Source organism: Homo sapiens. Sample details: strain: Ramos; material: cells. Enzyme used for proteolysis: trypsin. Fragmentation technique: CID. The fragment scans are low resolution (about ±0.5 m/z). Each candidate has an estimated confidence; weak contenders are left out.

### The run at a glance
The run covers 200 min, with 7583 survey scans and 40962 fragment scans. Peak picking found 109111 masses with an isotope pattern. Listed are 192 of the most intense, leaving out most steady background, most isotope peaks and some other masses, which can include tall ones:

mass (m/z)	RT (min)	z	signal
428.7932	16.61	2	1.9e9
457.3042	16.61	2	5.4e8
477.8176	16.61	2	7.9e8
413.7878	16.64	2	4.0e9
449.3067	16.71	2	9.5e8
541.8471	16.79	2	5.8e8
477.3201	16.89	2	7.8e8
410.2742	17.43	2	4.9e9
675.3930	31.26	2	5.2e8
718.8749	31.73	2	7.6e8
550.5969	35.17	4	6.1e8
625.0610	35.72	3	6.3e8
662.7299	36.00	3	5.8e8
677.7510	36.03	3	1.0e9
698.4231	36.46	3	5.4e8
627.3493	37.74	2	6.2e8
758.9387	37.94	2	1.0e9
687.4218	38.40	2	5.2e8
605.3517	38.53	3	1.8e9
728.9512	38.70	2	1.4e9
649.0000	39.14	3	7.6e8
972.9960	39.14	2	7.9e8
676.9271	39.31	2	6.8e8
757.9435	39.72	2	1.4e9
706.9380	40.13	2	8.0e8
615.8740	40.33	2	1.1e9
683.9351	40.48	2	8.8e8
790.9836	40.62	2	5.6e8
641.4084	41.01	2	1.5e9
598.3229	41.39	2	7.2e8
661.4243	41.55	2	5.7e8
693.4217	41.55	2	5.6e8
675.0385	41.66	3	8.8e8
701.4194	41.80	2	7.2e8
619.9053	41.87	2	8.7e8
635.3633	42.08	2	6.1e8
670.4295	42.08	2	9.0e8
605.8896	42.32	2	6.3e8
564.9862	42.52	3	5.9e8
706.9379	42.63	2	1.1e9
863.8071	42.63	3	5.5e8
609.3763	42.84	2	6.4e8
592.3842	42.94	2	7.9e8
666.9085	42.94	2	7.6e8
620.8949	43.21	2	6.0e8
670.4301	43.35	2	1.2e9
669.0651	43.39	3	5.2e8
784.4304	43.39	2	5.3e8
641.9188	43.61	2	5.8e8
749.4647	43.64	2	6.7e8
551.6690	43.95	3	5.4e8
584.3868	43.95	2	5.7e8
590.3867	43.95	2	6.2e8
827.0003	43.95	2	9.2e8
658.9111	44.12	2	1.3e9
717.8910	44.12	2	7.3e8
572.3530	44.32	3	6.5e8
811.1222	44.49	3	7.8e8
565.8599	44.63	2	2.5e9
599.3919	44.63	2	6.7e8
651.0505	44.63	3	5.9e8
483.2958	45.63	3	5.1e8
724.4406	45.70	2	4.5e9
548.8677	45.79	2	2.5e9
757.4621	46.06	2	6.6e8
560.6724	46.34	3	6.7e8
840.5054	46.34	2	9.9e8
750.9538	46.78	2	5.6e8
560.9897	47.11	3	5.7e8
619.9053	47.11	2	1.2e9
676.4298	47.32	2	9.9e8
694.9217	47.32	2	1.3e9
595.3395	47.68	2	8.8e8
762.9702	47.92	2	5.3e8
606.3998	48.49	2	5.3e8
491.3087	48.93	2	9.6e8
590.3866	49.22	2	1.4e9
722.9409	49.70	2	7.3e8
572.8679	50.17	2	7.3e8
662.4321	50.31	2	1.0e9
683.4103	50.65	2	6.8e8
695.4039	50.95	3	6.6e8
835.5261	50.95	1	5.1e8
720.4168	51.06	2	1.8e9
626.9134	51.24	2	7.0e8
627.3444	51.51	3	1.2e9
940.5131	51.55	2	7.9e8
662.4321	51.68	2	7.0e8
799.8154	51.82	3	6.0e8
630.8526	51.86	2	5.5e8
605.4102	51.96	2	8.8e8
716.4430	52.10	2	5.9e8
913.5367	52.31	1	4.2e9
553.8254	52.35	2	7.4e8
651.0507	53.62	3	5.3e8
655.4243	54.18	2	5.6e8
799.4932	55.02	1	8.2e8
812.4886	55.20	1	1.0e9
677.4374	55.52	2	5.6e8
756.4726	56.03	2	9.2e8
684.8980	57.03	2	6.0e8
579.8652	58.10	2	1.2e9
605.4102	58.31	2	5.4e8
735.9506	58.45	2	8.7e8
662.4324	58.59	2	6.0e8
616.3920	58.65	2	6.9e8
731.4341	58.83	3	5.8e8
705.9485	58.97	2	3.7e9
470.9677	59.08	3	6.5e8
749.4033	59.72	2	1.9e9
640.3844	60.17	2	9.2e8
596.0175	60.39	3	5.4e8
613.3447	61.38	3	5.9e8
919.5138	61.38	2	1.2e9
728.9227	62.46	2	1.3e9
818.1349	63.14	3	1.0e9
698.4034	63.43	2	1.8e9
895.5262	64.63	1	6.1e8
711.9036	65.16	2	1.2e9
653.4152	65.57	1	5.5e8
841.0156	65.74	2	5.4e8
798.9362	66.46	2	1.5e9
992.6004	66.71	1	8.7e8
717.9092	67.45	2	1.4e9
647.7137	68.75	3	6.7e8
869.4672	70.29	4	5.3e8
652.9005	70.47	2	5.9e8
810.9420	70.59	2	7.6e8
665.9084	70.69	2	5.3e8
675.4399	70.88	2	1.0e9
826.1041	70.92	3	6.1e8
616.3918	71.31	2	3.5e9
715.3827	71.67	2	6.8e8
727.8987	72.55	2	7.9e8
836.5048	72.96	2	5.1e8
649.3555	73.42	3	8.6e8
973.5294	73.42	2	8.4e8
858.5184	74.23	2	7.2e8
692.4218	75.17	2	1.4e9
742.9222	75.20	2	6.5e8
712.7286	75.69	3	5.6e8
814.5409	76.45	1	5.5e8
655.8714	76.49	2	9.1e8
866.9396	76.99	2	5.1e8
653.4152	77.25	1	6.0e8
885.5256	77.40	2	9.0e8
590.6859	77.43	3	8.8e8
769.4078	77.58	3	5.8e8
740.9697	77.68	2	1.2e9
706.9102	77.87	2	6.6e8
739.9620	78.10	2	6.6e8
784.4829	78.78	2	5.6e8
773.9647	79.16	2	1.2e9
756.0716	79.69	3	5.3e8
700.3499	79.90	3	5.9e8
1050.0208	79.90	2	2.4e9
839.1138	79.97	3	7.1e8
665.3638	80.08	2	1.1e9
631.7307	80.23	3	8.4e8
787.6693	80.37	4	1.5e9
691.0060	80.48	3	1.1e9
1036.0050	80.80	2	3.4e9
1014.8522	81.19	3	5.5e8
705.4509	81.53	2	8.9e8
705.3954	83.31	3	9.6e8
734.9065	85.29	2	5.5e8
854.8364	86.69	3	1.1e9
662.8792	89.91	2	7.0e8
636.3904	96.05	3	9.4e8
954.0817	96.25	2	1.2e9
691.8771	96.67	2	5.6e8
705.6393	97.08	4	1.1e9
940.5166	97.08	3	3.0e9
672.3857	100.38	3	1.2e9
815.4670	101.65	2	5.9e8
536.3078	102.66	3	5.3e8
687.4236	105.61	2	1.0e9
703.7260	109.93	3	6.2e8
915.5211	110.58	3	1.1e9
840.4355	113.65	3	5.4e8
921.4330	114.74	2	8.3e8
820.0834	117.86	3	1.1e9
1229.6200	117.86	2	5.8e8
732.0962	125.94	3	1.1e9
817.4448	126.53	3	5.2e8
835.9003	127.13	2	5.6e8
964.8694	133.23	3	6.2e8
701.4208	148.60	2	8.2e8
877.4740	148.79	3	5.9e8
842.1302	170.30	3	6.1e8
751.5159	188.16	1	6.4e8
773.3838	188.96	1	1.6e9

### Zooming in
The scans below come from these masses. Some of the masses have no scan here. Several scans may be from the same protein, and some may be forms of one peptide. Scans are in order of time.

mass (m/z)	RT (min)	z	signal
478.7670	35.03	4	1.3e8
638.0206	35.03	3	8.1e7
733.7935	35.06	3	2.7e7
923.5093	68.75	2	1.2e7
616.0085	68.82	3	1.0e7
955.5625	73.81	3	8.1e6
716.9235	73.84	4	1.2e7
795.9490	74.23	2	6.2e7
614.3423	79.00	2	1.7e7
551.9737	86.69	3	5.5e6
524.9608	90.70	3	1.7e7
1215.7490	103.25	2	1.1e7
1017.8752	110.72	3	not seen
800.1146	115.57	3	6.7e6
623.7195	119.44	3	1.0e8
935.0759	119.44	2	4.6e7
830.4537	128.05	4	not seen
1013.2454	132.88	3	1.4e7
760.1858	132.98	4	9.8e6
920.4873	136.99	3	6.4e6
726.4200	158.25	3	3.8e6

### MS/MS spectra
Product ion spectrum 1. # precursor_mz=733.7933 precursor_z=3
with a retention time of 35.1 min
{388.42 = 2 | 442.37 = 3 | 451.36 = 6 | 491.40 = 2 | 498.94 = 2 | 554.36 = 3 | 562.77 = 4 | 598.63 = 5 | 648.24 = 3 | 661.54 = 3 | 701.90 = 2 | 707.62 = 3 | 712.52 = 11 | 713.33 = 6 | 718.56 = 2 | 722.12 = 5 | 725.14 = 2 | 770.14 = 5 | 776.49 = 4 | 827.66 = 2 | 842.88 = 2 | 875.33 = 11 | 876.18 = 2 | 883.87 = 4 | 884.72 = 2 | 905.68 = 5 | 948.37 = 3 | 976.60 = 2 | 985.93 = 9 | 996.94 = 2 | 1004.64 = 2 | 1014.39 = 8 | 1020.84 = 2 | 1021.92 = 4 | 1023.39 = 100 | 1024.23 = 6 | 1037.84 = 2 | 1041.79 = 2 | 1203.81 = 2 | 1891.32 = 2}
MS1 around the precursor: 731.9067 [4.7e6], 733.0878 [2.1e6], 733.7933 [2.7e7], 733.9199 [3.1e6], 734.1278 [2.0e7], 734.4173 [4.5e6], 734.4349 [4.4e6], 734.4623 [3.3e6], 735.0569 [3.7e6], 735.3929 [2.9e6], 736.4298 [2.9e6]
Possible identities:
- LK[TMTpro]DDEVAQLK[TMTpro]K[TMTpro] | almost certain, 99%
Source protein: L-lactate dehydrogenase B chain (LDHB, P07195)
Peaks accounted for:
{388.42 = 2 = ? | 442.37 = 3 = y2++ | 451.36 = 6 = y1 | 491.40 = 2 = ? | 498.94 = 2 = y3++ | 554.36 = 3 = ? | 562.77 = 4 = ? | 598.63 = 5 = y5++ | 648.24 = 3 = y6++ | 661.54 = 3 = b3 | 701.90 = 2 = ? | 707.62 = 3 = ? | 712.52 = 11 = y7++ | 713.33 = 6 = ? | 718.56 = 2 = ? | 722.12 = 5 = ? | 725.14 = 2 = ? | 770.14 = 5 = y8++ | 776.49 = 4 = b4 | 827.66 = 2 = ? | 842.88 = 2 = ? | 875.33 = 11 = b10++ | 876.18 = 2 = ? | 883.87 = 4 = y2 | 884.72 = 2 = y2 13C | 905.68 = 5 = b5 | 948.37 = 3 = ? | 976.60 = 2 = ? | 985.93 = 9 = ? | 996.94 = 2 = ? | 1004.64 = 2 = b6 | 1014.39 = 8 = ? | 1020.84 = 2 = ? | 1021.92 = 4 = ? | 1023.39 = 100 = ? | 1024.23 = 6 = ? | 1037.84 = 2 = ? | 1041.79 = 2 = ? | 1203.81 = 2 = b8 | 1891.32 = 2 = ?}

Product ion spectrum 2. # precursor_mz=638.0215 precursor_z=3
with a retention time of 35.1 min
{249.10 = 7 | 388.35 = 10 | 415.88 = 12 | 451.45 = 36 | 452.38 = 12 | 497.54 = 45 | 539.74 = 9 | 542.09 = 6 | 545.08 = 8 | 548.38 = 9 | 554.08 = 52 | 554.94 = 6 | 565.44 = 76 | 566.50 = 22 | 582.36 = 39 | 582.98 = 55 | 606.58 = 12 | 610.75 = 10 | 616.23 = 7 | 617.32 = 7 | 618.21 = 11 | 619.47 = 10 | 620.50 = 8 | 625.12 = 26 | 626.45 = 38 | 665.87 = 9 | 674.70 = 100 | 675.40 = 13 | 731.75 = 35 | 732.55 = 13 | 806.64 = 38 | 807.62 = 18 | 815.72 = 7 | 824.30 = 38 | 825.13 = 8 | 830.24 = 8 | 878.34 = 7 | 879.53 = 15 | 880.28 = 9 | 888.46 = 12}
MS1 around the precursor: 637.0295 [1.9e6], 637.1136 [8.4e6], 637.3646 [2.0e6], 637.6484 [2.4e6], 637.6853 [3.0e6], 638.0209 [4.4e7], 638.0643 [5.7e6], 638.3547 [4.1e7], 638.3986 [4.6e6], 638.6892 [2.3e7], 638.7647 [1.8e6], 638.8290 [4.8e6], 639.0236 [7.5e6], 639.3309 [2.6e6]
Possible identities:
- HQAQIDHYLGLANK[TMTpro] | almost certain, 99%
Source protein: Reticulon-4 (RTN4, Q9NQC3)
Peaks accounted for:
{249.10 = 7 = b2-NH3 | 388.35 = 10 = ? | 415.88 = 12 = b7++ | 451.45 = 36 = y1 | 452.38 = 12 = y1 13C | 497.54 = 45 = b8++ | 539.74 = 9 = ? | 542.09 = 6 = y7++ | 545.08 = 8 = b9-H2O++ | 548.38 = 9 = y2-NH3 | 554.08 = 52 = b9++ | 554.94 = 6 = ? | 565.44 = 76 = y2 | 566.50 = 22 = y2 13C | 582.36 = 39 = b10++ | 582.98 = 55 = ? | 606.58 = 12 = ? | 610.75 = 10 = y8++ | 616.23 = 7 = ? | 617.32 = 7 = ? | 618.21 = 11 = ? | 619.47 = 10 = y3-NH3 | 620.50 = 8 = ? | 625.12 = 26 = ? | 626.45 = 38 = ? | 665.87 = 9 = ? | 674.70 = 100 = b12++ | 675.40 = 13 = b6-H2O | 731.75 = 35 = b13++ | 732.55 = 13 = ? | 806.64 = 38 = y5 | 807.62 = 18 = y5 13C | 815.72 = 7 = ? | 824.30 = 38 = y12++ | 825.13 = 8 = ? | 830.24 = 8 = ? | 878.34 = 7 = ? | 879.53 = 15 = ? | 880.28 = 9 = ? | 888.46 = 12 = y13++}

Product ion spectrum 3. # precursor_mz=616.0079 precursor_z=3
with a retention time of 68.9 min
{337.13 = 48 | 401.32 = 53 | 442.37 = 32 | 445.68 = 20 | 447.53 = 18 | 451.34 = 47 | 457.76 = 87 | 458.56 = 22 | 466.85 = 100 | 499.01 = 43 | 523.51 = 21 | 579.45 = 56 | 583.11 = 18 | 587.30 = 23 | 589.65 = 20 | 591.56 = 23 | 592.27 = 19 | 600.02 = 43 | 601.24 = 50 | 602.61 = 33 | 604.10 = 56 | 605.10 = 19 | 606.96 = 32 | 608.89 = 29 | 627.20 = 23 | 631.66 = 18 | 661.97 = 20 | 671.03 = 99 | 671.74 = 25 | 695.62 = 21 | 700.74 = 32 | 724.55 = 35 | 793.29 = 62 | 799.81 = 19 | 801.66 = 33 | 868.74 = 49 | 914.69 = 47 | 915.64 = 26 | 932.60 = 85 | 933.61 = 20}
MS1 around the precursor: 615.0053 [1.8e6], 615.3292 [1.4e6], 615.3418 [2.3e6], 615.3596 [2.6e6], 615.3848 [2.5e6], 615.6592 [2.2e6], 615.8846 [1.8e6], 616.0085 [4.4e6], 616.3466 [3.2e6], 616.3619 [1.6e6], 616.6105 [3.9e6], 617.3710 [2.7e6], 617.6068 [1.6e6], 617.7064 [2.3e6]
Possible identities:
- [TMTpro]-LALAQLPEDGSQGSR | highly likely, 90%
Source protein: Tubulin epsilon and delta complex protein 1 (TEDC1, Q86SX3)
Peaks accounted for:
{337.13 = 48 = ? | 401.32 = 53 = ? | 442.37 = 32 = ? | 445.68 = 20 = ? | 447.53 = 18 = y4 | 451.34 = 47 = ? | 457.76 = 87 = ? | 458.56 = 22 = ? | 466.85 = 100 = y9++ | 499.01 = 43 = ? | 523.51 = 21 = y10++ | 579.45 = 56 = ? | 583.11 = 18 = ? | 587.30 = 23 = y11++ | 589.65 = 20 = ? | 591.56 = 23 = y6 | 592.27 = 19 = ? | 600.02 = 43 = ? | 601.24 = 50 = ? | 602.61 = 33 = b3 | 604.10 = 56 = ? | 605.10 = 19 = ? | 606.96 = 32 = ? | 608.89 = 29 = ? | 627.20 = 23 = ? | 631.66 = 18 = ? | 661.97 = 20 = ? | 671.03 = 99 = ? | 671.74 = 25 = ? | 695.62 = 21 = ? | 700.74 = 32 = b11++ | 724.55 = 35 = ? | 793.29 = 62 = b13++ | 799.81 = 19 = ? | 801.66 = 33 = b5 | 868.74 = 49 = ? | 914.69 = 47 = b6 | 915.64 = 26 = b6 13C | 932.60 = 85 = y9 | 933.61 = 20 = y9 13C}

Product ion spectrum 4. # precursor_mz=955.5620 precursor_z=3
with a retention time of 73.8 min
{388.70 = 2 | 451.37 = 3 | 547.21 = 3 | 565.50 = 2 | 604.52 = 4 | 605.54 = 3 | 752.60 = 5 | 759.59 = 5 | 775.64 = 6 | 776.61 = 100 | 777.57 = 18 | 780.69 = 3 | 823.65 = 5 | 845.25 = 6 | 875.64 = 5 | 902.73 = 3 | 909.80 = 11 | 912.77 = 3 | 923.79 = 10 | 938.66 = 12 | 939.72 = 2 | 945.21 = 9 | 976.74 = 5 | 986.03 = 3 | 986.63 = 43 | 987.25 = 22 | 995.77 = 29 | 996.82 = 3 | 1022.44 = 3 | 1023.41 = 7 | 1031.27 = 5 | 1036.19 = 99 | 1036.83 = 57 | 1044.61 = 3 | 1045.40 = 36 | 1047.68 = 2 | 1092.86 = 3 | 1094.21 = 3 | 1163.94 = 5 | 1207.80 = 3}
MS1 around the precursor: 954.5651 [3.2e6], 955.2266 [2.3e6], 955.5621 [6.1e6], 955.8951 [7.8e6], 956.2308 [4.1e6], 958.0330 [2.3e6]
Possible identities:
- [TMTpro]-EK[TMTpro]LIAPVAEEEATVPNNK[TMTpro] | almost certain, 99%
Source protein: L-lactate dehydrogenase B chain (LDHB, P07195)
Peaks accounted for:
{388.70 = 2 = ? | 451.37 = 3 = y1 | 547.21 = 3 = ? | 565.50 = 2 = y2 | 604.52 = 4 = ? | 605.54 = 3 = ? | 752.60 = 5 = ? | 759.59 = 5 = y4-NH3 | 775.64 = 6 = ? | 776.61 = 100 = y4 | 777.57 = 18 = y4 13C | 780.69 = 3 = b9++ | 823.65 = 5 = ? | 845.25 = 6 = b10++ | 875.64 = 5 = y5 | 902.73 = 3 = ? | 909.80 = 11 = b11++ | 912.77 = 3 = ? | 923.79 = 10 = ? | 938.66 = 12 = ? | 939.72 = 2 = ? | 945.21 = 9 = b12++ | 976.74 = 5 = y6 | 986.03 = 3 = ? | 986.63 = 43 = b13-H2O++ | 987.25 = 22 = ? | 995.77 = 29 = b13++ | 996.82 = 3 = ? | 1022.44 = 3 = ? | 1023.41 = 7 = ? | 1031.27 = 5 = ? | 1036.19 = 99 = b14-H2O++ | 1036.83 = 57 = ? | 1044.61 = 3 = ? | 1045.40 = 36 = b14++ | 1047.68 = 2 = y7 | 1092.86 = 3 = b4 | 1094.21 = 3 = ? | 1163.94 = 5 = b5 | 1207.80 = 3 = ?}

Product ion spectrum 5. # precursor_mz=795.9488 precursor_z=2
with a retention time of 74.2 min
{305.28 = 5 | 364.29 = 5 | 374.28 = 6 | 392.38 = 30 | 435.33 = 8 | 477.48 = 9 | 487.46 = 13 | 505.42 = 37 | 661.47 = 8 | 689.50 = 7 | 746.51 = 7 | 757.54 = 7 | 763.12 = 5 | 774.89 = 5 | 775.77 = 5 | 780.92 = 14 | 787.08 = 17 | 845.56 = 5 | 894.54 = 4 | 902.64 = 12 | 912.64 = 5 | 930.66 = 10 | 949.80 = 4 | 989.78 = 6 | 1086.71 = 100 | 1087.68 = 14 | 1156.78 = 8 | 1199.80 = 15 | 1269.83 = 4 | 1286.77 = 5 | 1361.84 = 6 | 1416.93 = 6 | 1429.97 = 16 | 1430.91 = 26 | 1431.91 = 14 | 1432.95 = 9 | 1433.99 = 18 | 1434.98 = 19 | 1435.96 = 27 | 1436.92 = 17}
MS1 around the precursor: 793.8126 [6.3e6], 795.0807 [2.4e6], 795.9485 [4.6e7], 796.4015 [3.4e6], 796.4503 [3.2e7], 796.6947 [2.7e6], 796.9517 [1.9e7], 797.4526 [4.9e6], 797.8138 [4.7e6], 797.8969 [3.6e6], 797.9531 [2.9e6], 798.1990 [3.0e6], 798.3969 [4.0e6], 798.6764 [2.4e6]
Possible identities:
- [TMTpro]-SLPSGPSPEIFR | almost certain, 99%
Source protein: Tubulin epsilon and delta complex protein 1 (TEDC1, Q86SX3)
Peaks accounted for:
{305.28 = 5 = y2-NH3 | 364.29 = 5 = a1 | 374.28 = 6 = ? | 392.38 = 30 = b1 | 435.33 = 8 = y3 | 477.48 = 9 = a2 | 487.46 = 13 = b2-H2O | 505.42 = 37 = b2 | 661.47 = 8 = y5 | 689.50 = 7 = b4 | 746.51 = 7 = b5 | 757.54 = 7 = ? | 763.12 = 5 = ? | 774.89 = 5 = ? | 775.77 = 5 = ? | 780.92 = 14 = ? | 787.08 = 17 = precursor-H2O++ | 845.56 = 5 = y7 | 894.54 = 4 = ? | 902.64 = 12 = y8 | 912.64 = 5 = b7-H2O | 930.66 = 10 = b7 | 949.80 = 4 = ? | 989.78 = 6 = y9 | 1086.71 = 100 = y10 | 1087.68 = 14 = y10 13C | 1156.78 = 8 = b9 | 1199.80 = 15 = y11 | 1269.83 = 4 = b10 | 1286.77 = 5 = ? | 1361.84 = 6 = ? | 1416.93 = 6 = b11 | 1429.97 = 16 = ? | 1430.91 = 26 = ? | 1431.91 = 14 = ? | 1432.95 = 9 = ? | 1433.99 = 18 = ? | 1434.98 = 19 = ? | 1435.96 = 27 = ? | 1436.92 = 17 = ?}

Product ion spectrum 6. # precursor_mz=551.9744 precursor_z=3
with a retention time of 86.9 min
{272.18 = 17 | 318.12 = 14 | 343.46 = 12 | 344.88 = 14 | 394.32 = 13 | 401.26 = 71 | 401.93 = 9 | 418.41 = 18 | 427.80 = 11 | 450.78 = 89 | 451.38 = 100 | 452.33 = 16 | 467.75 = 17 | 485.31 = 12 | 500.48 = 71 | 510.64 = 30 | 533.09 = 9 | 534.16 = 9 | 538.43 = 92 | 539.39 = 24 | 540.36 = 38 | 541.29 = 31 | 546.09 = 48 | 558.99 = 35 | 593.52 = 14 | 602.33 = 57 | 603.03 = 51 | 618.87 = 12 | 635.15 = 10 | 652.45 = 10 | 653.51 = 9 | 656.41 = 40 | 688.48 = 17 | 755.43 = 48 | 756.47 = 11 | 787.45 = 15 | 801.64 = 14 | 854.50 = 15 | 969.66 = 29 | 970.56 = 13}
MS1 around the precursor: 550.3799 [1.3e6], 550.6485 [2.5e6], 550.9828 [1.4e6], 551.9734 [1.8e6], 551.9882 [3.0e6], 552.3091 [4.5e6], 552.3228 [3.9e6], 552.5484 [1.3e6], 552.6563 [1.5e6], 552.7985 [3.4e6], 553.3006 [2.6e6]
Possible identities:
- [TMTpro]-ISFSDDFSK[TMTpro] | almost certain, 99%
Source protein: Reticulon-4 (RTN4, Q9NQC3)
Peaks accounted for:
{272.18 = 17 = ? | 318.12 = 14 = ? | 343.46 = 12 = y3++ | 344.88 = 14 = ? | 394.32 = 13 = ? | 401.26 = 71 = ? | 401.93 = 9 = ? | 418.41 = 18 = b1 | 427.80 = 11 = b5++ | 450.78 = 89 = ? | 451.38 = 100 = y1 | 452.33 = 16 = y1 13C | 467.75 = 17 = ? | 485.31 = 12 = b6++ | 500.48 = 71 = ? | 510.64 = 30 = ? | 533.09 = 9 = ? | 534.16 = 9 = ? | 538.43 = 92 = y2 | 539.39 = 24 = y2 13C | 540.36 = 38 = ? | 541.29 = 31 = ? | 546.09 = 48 = precursor-H2O+++ | 558.99 = 35 = b7++ | 593.52 = 14 = b8-H2O++ | 602.33 = 57 = b8++ | 603.03 = 51 = ? | 618.87 = 12 = y8++ | 635.15 = 10 = ? | 652.45 = 10 = b3 | 653.51 = 9 = ? | 656.41 = 40 = ? | 688.48 = 17 = ? | 755.43 = 48 = ? | 756.47 = 11 = ? | 787.45 = 15 = ? | 801.64 = 14 = ? | 854.50 = 15 = b5 | 969.66 = 29 = b6 | 970.56 = 13 = b6 13C}

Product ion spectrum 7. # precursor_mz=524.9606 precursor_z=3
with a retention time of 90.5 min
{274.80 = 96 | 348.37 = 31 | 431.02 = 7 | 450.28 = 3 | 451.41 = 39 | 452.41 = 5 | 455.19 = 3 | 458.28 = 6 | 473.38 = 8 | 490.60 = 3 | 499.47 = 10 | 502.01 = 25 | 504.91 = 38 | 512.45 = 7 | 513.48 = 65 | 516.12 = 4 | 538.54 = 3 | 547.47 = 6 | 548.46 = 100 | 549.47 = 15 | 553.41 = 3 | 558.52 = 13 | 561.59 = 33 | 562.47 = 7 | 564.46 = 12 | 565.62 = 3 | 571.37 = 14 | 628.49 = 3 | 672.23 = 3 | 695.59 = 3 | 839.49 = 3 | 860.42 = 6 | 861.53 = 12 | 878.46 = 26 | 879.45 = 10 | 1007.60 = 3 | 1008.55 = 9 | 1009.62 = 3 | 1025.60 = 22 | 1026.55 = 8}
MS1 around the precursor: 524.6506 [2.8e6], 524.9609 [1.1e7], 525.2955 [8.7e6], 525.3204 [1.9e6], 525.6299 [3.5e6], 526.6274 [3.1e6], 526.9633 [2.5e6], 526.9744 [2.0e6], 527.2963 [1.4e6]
Possible identities:
- TENLLGSYFPK[TMTpro] | almost certain, 99%
Source protein: Proteasome activator complex subunit 1 (PSME1, Q06323)
Peaks accounted for:
{274.80 = 96 = y2++ | 348.37 = 31 = y3++ | 431.02 = 7 = ? | 450.28 = 3 = ? | 451.41 = 39 = y1 | 452.41 = 5 = y1 13C | 455.19 = 3 = ? | 458.28 = 6 = b4 | 473.38 = 8 = y5++ | 490.60 = 3 = ? | 499.47 = 10 = ? | 502.01 = 25 = y6++ | 504.91 = 38 = ? | 512.45 = 7 = ? | 513.48 = 65 = b9++ | 516.12 = 4 = ? | 538.54 = 3 = ? | 547.47 = 6 = ? | 548.46 = 100 = y2 | 549.47 = 15 = y2 13C | 553.41 = 3 = ? | 558.52 = 13 = y7++ | 561.59 = 33 = b10++ | 562.47 = 7 = ? | 564.46 = 12 = ? | 565.62 = 3 = ? | 571.37 = 14 = b5 | 628.49 = 3 = b6 | 672.23 = 3 = y9++ | 695.59 = 3 = y3 | 839.49 = 3 = ? | 860.42 = 6 = b8-H2O | 861.53 = 12 = ? | 878.46 = 26 = b8 | 879.45 = 10 = b8 13C | 1007.60 = 3 = b9-H2O | 1008.55 = 9 = b9-NH3 | 1009.62 = 3 = b9-NH3 13C | 1025.60 = 22 = b9 | 1026.55 = 8 = b9 13C}

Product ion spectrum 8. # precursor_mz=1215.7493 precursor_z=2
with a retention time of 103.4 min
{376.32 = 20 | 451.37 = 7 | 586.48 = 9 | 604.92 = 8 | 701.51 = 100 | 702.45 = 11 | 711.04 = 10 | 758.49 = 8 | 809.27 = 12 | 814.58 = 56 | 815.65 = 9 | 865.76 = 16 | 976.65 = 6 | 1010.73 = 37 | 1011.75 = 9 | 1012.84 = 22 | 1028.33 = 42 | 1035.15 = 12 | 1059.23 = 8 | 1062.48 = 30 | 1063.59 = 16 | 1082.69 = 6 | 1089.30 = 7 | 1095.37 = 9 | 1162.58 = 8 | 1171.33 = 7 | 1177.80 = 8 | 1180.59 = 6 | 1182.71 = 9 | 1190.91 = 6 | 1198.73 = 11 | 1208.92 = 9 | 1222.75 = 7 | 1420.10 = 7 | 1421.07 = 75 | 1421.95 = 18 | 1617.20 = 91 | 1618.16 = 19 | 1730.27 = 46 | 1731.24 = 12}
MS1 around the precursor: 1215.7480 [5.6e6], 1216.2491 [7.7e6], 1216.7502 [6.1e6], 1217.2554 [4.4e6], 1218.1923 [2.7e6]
Possible identities:
- [TMTpro]-APLDIPVPDPVK[TMTpro]EK[TMTpro] | almost certain, 99%
Source protein: Proteasome activator complex subunit 1 (PSME1, Q06323)
Peaks accounted for:
{376.32 = 20 = b1 | 451.37 = 7 = y1 | 586.48 = 9 = b3 | 604.92 = 8 = ? | 701.51 = 100 = b4 | 702.45 = 11 = b4 13C | 711.04 = 10 = y7++ | 758.49 = 8 = ? | 809.27 = 12 = y9++ | 814.58 = 56 = b5 | 815.65 = 9 = b5 13C | 865.76 = 16 = y10++ | 976.65 = 6 = ? | 1010.73 = 37 = b7 | 1011.75 = 9 = b7 13C | 1012.84 = 22 = y3 | 1028.33 = 42 = y13++ | 1035.15 = 12 = ? | 1059.23 = 8 = ? | 1062.48 = 30 = ? | 1063.59 = 16 = ? | 1082.69 = 6 = ? | 1089.30 = 7 = ? | 1095.37 = 9 = ? | 1162.58 = 8 = ? | 1171.33 = 7 = ? | 1177.80 = 8 = ? | 1180.59 = 6 = ? | 1182.71 = 9 = ? | 1190.91 = 6 = y5-H2O | 1198.73 = 11 = ? | 1208.92 = 9 = y5 | 1222.75 = 7 = b9 | 1420.10 = 7 = ? | 1421.07 = 75 = y7 | 1421.95 = 18 = y7 13C | 1617.20 = 91 = y9 | 1618.16 = 19 = y9 13C | 1730.27 = 46 = y10 | 1731.24 = 12 = y10 13C}

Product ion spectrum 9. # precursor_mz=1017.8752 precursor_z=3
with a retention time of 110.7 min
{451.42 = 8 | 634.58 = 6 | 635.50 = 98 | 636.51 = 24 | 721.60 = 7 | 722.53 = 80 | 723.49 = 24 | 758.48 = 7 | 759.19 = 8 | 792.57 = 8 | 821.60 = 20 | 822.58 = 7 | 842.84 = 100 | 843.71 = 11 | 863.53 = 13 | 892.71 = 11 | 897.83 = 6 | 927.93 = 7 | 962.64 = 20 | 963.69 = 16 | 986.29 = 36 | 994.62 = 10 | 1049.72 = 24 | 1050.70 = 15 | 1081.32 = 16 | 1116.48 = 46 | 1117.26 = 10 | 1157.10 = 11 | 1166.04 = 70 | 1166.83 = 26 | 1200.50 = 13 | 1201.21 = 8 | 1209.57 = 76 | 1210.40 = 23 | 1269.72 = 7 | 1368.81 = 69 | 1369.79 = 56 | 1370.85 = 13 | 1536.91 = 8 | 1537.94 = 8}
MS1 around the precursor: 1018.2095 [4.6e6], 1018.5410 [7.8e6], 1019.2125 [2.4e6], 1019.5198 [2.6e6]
Possible identities:
- QPSWDPSPVSSTVPAPSPLSAAAVSPSK[TMTpro] | highly likely, 90%
Source protein: Reticulon-4 (RTN4, Q9NQC3)
Peaks accounted for:
{451.42 = 8 = y1 | 634.58 = 6 = ? | 635.50 = 98 = y3 | 636.51 = 24 = y3 13C | 721.60 = 7 = ? | 722.53 = 80 = y4 | 723.49 = 24 = y4 13C | 758.48 = 7 = y13++ | 759.19 = 8 = ? | 792.57 = 8 = ? | 821.60 = 20 = y5 | 822.58 = 7 = y5 13C | 842.84 = 100 = y15++ | 843.71 = 11 = ? | 863.53 = 13 = ? | 892.71 = 11 = y6 | 897.83 = 6 = ? | 927.93 = 7 = ? | 962.64 = 20 = ? | 963.69 = 16 = y7 | 986.29 = 36 = y18++ | 994.62 = 10 = b9 | 1049.72 = 24 = ? | 1050.70 = 15 = ? | 1081.32 = 16 = ? | 1116.48 = 46 = b23++ | 1117.26 = 10 = ? | 1157.10 = 11 = ? | 1166.04 = 70 = b24++ | 1166.83 = 26 = ? | 1200.50 = 13 = ? | 1201.21 = 8 = ? | 1209.57 = 76 = b25++ | 1210.40 = 23 = ? | 1269.72 = 7 = b12 | 1368.81 = 69 = b13 | 1369.79 = 56 = b13 13C | 1370.85 = 13 = ? | 1536.91 = 8 = b15 | 1537.94 = 8 = b15 13C}

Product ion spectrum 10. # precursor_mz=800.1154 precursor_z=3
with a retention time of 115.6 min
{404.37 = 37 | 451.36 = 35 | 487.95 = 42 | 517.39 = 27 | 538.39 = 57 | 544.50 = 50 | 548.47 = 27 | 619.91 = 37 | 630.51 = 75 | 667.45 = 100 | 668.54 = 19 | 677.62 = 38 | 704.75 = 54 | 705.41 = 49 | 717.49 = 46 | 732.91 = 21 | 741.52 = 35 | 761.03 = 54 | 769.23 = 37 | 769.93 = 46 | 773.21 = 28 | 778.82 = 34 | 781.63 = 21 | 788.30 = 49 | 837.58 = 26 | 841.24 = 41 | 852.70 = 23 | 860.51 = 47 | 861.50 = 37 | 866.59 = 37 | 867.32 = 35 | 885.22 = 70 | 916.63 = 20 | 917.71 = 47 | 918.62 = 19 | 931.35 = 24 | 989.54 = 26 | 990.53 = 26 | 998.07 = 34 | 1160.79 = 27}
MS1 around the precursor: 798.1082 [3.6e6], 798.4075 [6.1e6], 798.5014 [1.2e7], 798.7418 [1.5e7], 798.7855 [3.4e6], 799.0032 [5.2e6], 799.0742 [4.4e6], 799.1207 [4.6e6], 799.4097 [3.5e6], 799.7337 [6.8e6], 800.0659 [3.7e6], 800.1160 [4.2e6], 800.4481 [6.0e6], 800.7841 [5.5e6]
Possible identities:
- [TMTpro]-VLISSLQDC[Trioxidation]LHGIESK[TMTpro] | highly likely, 90%
Source protein: Cleavage and polyadenylation specificity factor subunit 6 (CPSF6, Q16630)
Peaks accounted for:
{404.37 = 37 = b1 | 451.36 = 35 = y1 | 487.95 = 42 = y6++ | 517.39 = 27 = b2 | 538.39 = 57 = y2 | 544.50 = 50 = y7++ | 548.47 = 27 = ? | 619.91 = 37 = y8++ | 630.51 = 75 = b3 | 667.45 = 100 = y3 | 668.54 = 19 = y3 13C | 677.62 = 38 = y9++ | 704.75 = 54 = ? | 705.41 = 49 = ? | 717.49 = 46 = b4 | 732.91 = 21 = ? | 741.52 = 35 = y10++ | 761.03 = 54 = ? | 769.23 = 37 = ? | 769.93 = 46 = ? | 773.21 = 28 = ? | 778.82 = 34 = ? | 781.63 = 21 = b11++ | 788.30 = 49 = ? | 837.58 = 26 = y5 | 841.24 = 41 = ? | 852.70 = 23 = ? | 860.51 = 47 = ? | 861.50 = 37 = ? | 866.59 = 37 = b13++ | 867.32 = 35 = ? | 885.22 = 70 = y13++ | 916.63 = 20 = ? | 917.71 = 47 = b6 | 918.62 = 19 = b6 13C | 931.35 = 24 = b14++ | 989.54 = 26 = ? | 990.53 = 26 = ? | 998.07 = 34 = y15++ | 1160.79 = 27 = b8}

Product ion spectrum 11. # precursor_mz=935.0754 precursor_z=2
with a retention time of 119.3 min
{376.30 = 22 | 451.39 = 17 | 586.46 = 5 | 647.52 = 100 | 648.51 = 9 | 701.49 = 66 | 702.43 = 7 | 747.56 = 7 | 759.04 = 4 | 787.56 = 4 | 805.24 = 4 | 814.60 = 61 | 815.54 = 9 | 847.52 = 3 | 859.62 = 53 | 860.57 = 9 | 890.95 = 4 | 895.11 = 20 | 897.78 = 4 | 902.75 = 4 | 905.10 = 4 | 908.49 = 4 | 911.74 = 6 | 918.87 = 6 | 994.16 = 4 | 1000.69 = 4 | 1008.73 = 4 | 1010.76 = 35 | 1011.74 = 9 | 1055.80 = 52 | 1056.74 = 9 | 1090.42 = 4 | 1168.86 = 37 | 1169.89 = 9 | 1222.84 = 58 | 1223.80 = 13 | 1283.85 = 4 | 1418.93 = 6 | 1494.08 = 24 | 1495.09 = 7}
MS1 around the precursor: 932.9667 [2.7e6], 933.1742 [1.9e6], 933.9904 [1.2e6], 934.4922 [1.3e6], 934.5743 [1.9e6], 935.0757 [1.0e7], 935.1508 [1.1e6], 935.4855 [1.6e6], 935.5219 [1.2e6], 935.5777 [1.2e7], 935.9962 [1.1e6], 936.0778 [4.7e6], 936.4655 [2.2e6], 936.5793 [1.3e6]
Relative to scan 8, this peptide measures about 561.35 Da lighter. The peaks in common include that scan's b1, b3, b4, b5, b7, b9 and y1. Shifted by that mass, divided by the ion's charge: scan 8's y5 to 647.52 (y3 here), y7 to 859.62 (y5 here), y9 to 1055.80 (y7 here), y10 to 1168.86 (y8 here), y13++ to 747.56 (y11++ here).
Possible identities:
- [TMTpro]-APLDIPVPDPVK[TMTpro] | almost certain, 99%
Source protein: Proteasome activator complex subunit 1 (PSME1, Q06323)
Peaks accounted for:
{376.30 = 22 = b1 | 451.39 = 17 = y1 | 586.46 = 5 = b3 | 647.52 = 100 = y3 | 648.51 = 9 = y3 13C | 701.49 = 66 = b4 | 702.43 = 7 = b4 13C | 747.56 = 7 = y11++ | 759.04 = 4 = ? | 787.56 = 4 = ? | 805.24 = 4 = ? | 814.60 = 61 = b5 | 815.54 = 9 = b5 13C | 847.52 = 3 = ? | 859.62 = 53 = y5 | 860.57 = 9 = y5 13C | 890.95 = 4 = ? | 895.11 = 20 = ? | 897.78 = 4 = ? | 902.75 = 4 = ? | 905.10 = 4 = ? | 908.49 = 4 = ? | 911.74 = 6 = b6 | 918.87 = 6 = ? | 994.16 = 4 = ? | 1000.69 = 4 = ? | 1008.73 = 4 = ? | 1010.76 = 35 = b7 | 1011.74 = 9 = b7 13C | 1055.80 = 52 = y7 | 1056.74 = 9 = y7 13C | 1090.42 = 4 = ? | 1168.86 = 37 = y8 | 1169.89 = 9 = y8 13C | 1222.84 = 58 = b9 | 1223.80 = 13 = b9 13C | 1283.85 = 4 = y9 | 1418.93 = 6 = b11 | 1494.08 = 24 = y11 | 1495.09 = 7 = y11 13C}

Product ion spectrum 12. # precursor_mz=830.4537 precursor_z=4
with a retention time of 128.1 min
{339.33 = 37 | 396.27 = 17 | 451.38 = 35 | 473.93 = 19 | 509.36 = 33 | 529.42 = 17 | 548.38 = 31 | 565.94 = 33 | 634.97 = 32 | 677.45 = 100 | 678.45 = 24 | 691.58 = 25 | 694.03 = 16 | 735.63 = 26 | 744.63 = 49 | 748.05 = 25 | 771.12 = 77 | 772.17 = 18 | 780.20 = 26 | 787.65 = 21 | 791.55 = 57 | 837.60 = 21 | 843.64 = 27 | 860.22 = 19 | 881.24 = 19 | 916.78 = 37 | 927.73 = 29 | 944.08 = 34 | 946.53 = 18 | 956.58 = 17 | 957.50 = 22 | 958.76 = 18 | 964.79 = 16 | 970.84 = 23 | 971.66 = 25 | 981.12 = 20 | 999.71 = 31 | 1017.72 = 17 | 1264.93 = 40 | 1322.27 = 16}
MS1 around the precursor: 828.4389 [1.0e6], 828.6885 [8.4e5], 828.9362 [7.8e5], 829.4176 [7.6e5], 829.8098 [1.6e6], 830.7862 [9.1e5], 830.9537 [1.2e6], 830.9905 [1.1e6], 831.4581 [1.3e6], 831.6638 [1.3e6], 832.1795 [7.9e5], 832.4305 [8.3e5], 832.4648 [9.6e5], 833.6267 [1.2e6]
Possible identities:
- [TMTpro]-EAGSALLALQQTALQEDQENINPEK[TMTpro] | highly likely, 90%
Source protein: Cyclin-A2 (CCNA2, P20248)
Peaks accounted for:
{339.33 = 37 = y3++ | 396.27 = 17 = y4++ | 451.38 = 35 = y1 | 473.93 = 19 = b7++ | 509.36 = 33 = ? | 529.42 = 17 = ? | 548.38 = 31 = ? | 565.94 = 33 = ? | 634.97 = 32 = ? | 677.45 = 100 = y3 | 678.45 = 24 = y3 13C | 691.58 = 25 = ? | 694.03 = 16 = b11++ | 735.63 = 26 = b12-H2O++ | 744.63 = 49 = b12++ | 748.05 = 25 = ? | 771.12 = 77 = b13-H2O++ | 772.17 = 18 = ? | 780.20 = 26 = b13++ | 787.65 = 21 = ? | 791.55 = 57 = y4 | 837.60 = 21 = ? | 843.64 = 27 = ? | 860.22 = 19 = ? | 881.24 = 19 = y12++ | 916.78 = 37 = y13++ | 927.73 = 29 = ? | 944.08 = 34 = ? | 946.53 = 18 = b7 | 956.58 = 17 = ? | 957.50 = 22 = ? | 958.76 = 18 = ? | 964.79 = 16 = ? | 970.84 = 23 = ? | 971.66 = 25 = ? | 981.12 = 20 = ? | 999.71 = 31 = b8-H2O | 1017.72 = 17 = b8 | 1264.93 = 40 = b21++ | 1322.27 = 16 = ?}

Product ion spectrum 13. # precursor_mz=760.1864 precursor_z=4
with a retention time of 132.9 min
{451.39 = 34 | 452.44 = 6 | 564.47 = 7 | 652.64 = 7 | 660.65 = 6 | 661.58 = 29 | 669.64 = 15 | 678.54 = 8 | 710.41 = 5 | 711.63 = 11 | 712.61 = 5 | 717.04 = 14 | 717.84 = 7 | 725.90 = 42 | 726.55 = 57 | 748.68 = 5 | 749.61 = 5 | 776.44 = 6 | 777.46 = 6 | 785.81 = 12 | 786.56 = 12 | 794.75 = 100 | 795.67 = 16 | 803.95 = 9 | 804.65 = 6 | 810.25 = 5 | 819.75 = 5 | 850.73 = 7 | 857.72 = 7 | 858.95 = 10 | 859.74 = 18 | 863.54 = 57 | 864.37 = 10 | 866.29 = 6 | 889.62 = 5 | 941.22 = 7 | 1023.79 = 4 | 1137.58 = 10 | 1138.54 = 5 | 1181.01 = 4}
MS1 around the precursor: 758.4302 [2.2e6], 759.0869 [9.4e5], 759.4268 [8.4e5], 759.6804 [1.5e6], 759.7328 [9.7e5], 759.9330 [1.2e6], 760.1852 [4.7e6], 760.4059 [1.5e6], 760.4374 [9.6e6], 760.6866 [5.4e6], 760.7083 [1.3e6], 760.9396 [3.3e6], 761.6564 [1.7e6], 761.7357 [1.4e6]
Possible identities:
- ISELDAFLK[TMTpro]EPALNEANLSNLK[TMTpro] | almost certain, 99%
Source protein: Proteasome activator complex subunit 1 (PSME1, Q06323)
Peaks accounted for:
{451.39 = 34 = y1 | 452.44 = 6 = y1 13C | 564.47 = 7 = y2 | 652.64 = 7 = ? | 660.65 = 6 = ? | 661.58 = 29 = b9++ or y3-NH3 | 669.64 = 15 = ? | 678.54 = 8 = y3 | 710.41 = 5 = ? | 711.63 = 11 = ? | 712.61 = 5 = ? | 717.04 = 14 = b10-H2O++ or y14+++ | 717.84 = 7 = ? | 725.90 = 42 = b10++ | 726.55 = 57 = ? | 748.68 = 5 = ? | 749.61 = 5 = ? | 776.44 = 6 = b7 | 777.46 = 6 = ? | 785.81 = 12 = y12-H2O++ or y12-NH3++ | 786.56 = 12 = ? | 794.75 = 100 = y12++ | 795.67 = 16 = ? | 803.95 = 9 = y16+++ | 804.65 = 6 = ? | 810.25 = 5 = b12++ | 819.75 = 5 = ? | 850.73 = 7 = ? | 857.72 = 7 = ? | 858.95 = 10 = y13++ | 859.74 = 18 = ? | 863.54 = 57 = ? | 864.37 = 10 = ? | 866.29 = 6 = ? | 889.62 = 5 = b8 | 941.22 = 7 = ? | 1023.79 = 4 = b16++ | 1137.58 = 10 = b18++ | 1138.54 = 5 = ? | 1181.01 = 4 = b19++}

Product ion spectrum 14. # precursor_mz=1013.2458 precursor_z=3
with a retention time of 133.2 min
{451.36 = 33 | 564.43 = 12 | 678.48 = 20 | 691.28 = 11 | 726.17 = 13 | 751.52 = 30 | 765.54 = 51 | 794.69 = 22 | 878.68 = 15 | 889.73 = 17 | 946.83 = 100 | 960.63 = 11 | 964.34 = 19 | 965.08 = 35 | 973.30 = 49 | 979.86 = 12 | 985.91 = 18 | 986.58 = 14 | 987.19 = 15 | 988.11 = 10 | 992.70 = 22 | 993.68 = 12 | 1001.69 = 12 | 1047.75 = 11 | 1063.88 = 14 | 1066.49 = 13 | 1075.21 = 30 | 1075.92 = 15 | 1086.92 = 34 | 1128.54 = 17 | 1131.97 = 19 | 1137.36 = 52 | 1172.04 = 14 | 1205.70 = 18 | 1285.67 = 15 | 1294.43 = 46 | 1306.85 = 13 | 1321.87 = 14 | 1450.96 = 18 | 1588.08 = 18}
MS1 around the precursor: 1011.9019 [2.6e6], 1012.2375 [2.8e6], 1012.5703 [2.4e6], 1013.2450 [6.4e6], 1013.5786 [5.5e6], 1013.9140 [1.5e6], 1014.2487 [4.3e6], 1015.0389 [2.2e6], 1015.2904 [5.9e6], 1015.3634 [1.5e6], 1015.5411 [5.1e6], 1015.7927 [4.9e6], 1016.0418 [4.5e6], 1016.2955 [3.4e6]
Same neutral mass as scan 13, in a different charge state and at about the same time. Shared peaks include that scan's b8, b10++, b18++, y1, y2, y3 and y12++.
Possible identities:
- ISELDAFLK[TMTpro]EPALNEANLSNLK[TMTpro] | almost certain, 99%
Source protein: Proteasome activator complex subunit 1 (PSME1, Q06323)
Peaks accounted for:
{451.36 = 33 = y1 | 564.43 = 12 = y2 | 678.48 = 20 = y3 | 691.28 = 11 = ? | 726.17 = 13 = b10++ | 751.52 = 30 = ? | 765.54 = 51 = y4 | 794.69 = 22 = y12++ | 878.68 = 15 = y5 | 889.73 = 17 = b8 | 946.83 = 100 = y20+++ | 960.63 = 11 = ? | 964.34 = 19 = ? | 965.08 = 35 = ? | 973.30 = 49 = ? | 979.86 = 12 = ? | 985.91 = 18 = ? | 986.58 = 14 = ? | 987.19 = 15 = ? | 988.11 = 10 = ? | 992.70 = 22 = y6 | 993.68 = 12 = y6 13C | 1001.69 = 12 = ? | 1047.75 = 11 = ? | 1063.88 = 14 = y7 | 1066.49 = 13 = ? | 1075.21 = 30 = y14++ | 1075.92 = 15 = ? | 1086.92 = 34 = ? | 1128.54 = 17 = ? | 1131.97 = 19 = y15++ | 1137.36 = 52 = b18++ | 1172.04 = 14 = ? | 1205.70 = 18 = y16++ | 1285.67 = 15 = ? | 1294.43 = 46 = b21++ | 1306.85 = 13 = y9 | 1321.87 = 14 = b9 | 1450.96 = 18 = b10 | 1588.08 = 18 = y12}

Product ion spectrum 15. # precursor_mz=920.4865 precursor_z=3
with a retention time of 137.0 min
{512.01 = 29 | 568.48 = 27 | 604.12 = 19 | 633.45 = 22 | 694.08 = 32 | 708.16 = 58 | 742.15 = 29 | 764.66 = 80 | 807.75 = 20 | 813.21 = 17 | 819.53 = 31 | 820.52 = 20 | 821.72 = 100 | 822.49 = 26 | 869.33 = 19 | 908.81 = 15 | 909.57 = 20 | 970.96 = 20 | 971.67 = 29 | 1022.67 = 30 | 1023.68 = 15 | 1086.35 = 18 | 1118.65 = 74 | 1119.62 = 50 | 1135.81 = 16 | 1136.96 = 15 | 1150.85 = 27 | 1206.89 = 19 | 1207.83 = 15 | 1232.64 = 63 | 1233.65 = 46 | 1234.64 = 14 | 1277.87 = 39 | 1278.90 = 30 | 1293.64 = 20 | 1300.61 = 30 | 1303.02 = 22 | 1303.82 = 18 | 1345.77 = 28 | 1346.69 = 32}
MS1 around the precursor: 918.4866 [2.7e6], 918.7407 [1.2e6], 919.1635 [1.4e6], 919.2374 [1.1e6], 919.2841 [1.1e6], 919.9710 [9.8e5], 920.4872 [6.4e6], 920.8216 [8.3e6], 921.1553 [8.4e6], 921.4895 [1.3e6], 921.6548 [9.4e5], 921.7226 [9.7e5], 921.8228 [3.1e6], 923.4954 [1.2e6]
Possible identities:
- [TMTpro]-SLQFELIAAHLNPSDTEEWVR | almost certain, 99%
Source protein: General transcription factor 3C polypeptide 3 (GTF3C3, Q9Y5Q9)
Peaks accounted for:
{512.01 = 29 = ? | 568.48 = 27 = b7++ | 604.12 = 19 = b8++ | 633.45 = 22 = b3 | 694.08 = 32 = ? | 708.16 = 58 = b10++ | 742.15 = 29 = y12++ | 764.66 = 80 = b11++ | 807.75 = 20 = ? | 813.21 = 17 = ? | 819.53 = 31 = y6 | 820.52 = 20 = y6 13C | 821.72 = 100 = b12++ | 822.49 = 26 = ? | 869.33 = 19 = ? | 908.81 = 15 = ? | 909.57 = 20 = b5 | 970.96 = 20 = b15++ | 971.67 = 29 = ? | 1022.67 = 30 = b6 | 1023.68 = 15 = b6 13C | 1086.35 = 18 = b17++ | 1118.65 = 74 = y9 | 1119.62 = 50 = y9 13C | 1135.81 = 16 = b7 | 1136.96 = 15 = ? | 1150.85 = 27 = b18++ | 1206.89 = 19 = b8 | 1207.83 = 15 = b8 13C | 1232.64 = 63 = y10 | 1233.65 = 46 = y10 13C | 1234.64 = 14 = ? | 1277.87 = 39 = b9 | 1278.90 = 30 = b9 13C | 1293.64 = 20 = b20++ | 1300.61 = 30 = ? | 1303.02 = 22 = ? | 1303.82 = 18 = ? | 1345.77 = 28 = y11 | 1346.69 = 32 = ?}

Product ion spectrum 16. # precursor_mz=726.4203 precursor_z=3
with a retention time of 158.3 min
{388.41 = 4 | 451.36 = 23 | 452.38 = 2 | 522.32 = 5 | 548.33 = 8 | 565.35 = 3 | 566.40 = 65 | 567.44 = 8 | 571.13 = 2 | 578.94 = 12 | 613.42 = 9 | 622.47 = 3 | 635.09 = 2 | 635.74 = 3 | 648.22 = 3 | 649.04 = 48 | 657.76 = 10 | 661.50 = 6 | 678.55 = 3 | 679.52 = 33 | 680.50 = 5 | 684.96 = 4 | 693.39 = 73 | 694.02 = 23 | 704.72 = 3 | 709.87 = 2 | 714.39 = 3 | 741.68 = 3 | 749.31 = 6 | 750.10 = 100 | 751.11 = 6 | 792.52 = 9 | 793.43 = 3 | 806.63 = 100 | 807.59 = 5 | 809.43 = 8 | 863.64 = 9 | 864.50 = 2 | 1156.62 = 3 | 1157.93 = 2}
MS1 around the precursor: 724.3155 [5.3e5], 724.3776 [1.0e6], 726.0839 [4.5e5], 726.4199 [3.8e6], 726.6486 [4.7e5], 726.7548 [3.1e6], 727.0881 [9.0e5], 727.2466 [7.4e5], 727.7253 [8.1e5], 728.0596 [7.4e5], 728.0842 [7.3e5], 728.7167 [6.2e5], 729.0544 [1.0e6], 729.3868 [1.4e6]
Possible identities:
- [TMTpro]-ELEYFGLSAAILDK[TMTpro] | almost certain, 99%
Source protein: General transcription factor 3C polypeptide 3 (GTF3C3, Q9Y5Q9)
Peaks accounted for:
{388.41 = 4 = ? | 451.36 = 23 = y1 | 452.38 = 2 = y1 13C | 522.32 = 5 = ? | 548.33 = 8 = y2-H2O | 565.35 = 3 = ? | 566.40 = 65 = y2 | 567.44 = 8 = y2 13C | 571.13 = 2 = ? | 578.94 = 12 = b7++ | 613.42 = 9 = b8-H2O++ | 622.47 = 3 = b8++ | 635.09 = 2 = ? | 635.74 = 3 = ? | 648.22 = 3 = ? | 649.04 = 48 = b9-H2O++ | 657.76 = 10 = b9++ | 661.50 = 6 = ? | 678.55 = 3 = ? | 679.52 = 33 = y3 | 680.50 = 5 = y3 13C | 684.96 = 4 = ? | 693.39 = 73 = b10++ | 694.02 = 23 = ? | 704.72 = 3 = ? | 709.87 = 2 = ? | 714.39 = 3 = ? | 741.68 = 3 = ? | 749.31 = 6 = ? | 750.10 = 100 = b11++ | 751.11 = 6 = ? | 792.52 = 9 = y4 | 793.43 = 3 = y4 13C | 806.63 = 100 = b12++ | 807.59 = 5 = ? | 809.43 = 8 = ? | 863.64 = 9 = y5 | 864.50 = 2 = y5 13C | 1156.62 = 3 = b7 | 1157.93 = 2 = ?}

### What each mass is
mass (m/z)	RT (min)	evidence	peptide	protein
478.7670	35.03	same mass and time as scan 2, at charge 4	HQAQIDHYLGLANK[TMTpro]	RTN4
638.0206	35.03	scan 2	HQAQIDHYLGLANK[TMTpro]	RTN4
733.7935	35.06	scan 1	LK[TMTpro]DDEVAQLK[TMTpro]K[TMTpro]	LDHB
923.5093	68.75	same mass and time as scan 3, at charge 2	[TMTpro]-LALAQLPEDGSQGSR	TEDC1
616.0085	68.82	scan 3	[TMTpro]-LALAQLPEDGSQGSR	TEDC1
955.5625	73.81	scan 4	[TMTpro]-EK[TMTpro]LIAPVAEEEATVPNNK[TMTpro]	LDHB
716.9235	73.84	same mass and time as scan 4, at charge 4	[TMTpro]-EK[TMTpro]LIAPVAEEEATVPNNK[TMTpro]	LDHB
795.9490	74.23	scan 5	[TMTpro]-SLPSGPSPEIFR	TEDC1
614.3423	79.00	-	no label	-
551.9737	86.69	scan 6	[TMTpro]-ISFSDDFSK[TMTpro]	RTN4
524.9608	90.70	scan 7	TENLLGSYFPK[TMTpro]	PSME1
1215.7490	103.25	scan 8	[TMTpro]-APLDIPVPDPVK[TMTpro]EK[TMTpro]	PSME1
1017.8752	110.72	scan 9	QPSWDPSPVSSTVPAPSPLSAAAVSPSK[TMTpro]	RTN4
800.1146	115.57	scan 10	[TMTpro]-VLISSLQDC[Trioxidation]LHGIESK[TMTpro]	CPSF6
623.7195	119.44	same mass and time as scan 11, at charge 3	[TMTpro]-APLDIPVPDPVK[TMTpro]	PSME1
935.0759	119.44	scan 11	[TMTpro]-APLDIPVPDPVK[TMTpro]	PSME1
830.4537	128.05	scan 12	[TMTpro]-EAGSALLALQQTALQEDQENINPEK[TMTpro]	CCNA2
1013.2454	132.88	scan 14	ISELDAFLK[TMTpro]EPALNEANLSNLK[TMTpro]	PSME1
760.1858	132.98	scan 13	ISELDAFLK[TMTpro]EPALNEANLSNLK[TMTpro]	PSME1
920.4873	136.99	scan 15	[TMTpro]-SLQFELIAAHLNPSDTEEWVR	GTF3C3
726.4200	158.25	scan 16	[TMTpro]-ELEYFGLSAAILDK[TMTpro]	GTF3C3

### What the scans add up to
- Scans 1 and 4: 2 peptides of L-lactate dehydrogenase B chain (LDHB, P07195). These scans cover residues 6-23 and 309-319 of its 334 residues.
- Scans 2, 6 and 9: 3 peptides of Reticulon-4 (RTN4, Q9NQC3). These scans cover residues 105-132, 932-940 and 1158-1171 of its 1192 residues.
- Scans 3 and 5: 2 peptides of Tubulin epsilon and delta complex protein 1 (TEDC1, Q86SX3). These scans cover residues 29-40 and 94-108 of its 495 residues.
- Scans 7, 8, 11, 13 and 14: 4 peptides of Proteasome activator complex subunit 1 (PSME1, Q06323). These scans cover residues 25-35 and 37-72 of its 249 residues.
- Scans 15 and 16: 2 peptides of General transcription factor 3C polypeptide 3 (GTF3C3, Q9Y5Q9). These scans cover residues 202-222 and 667-680 of its 886 residues.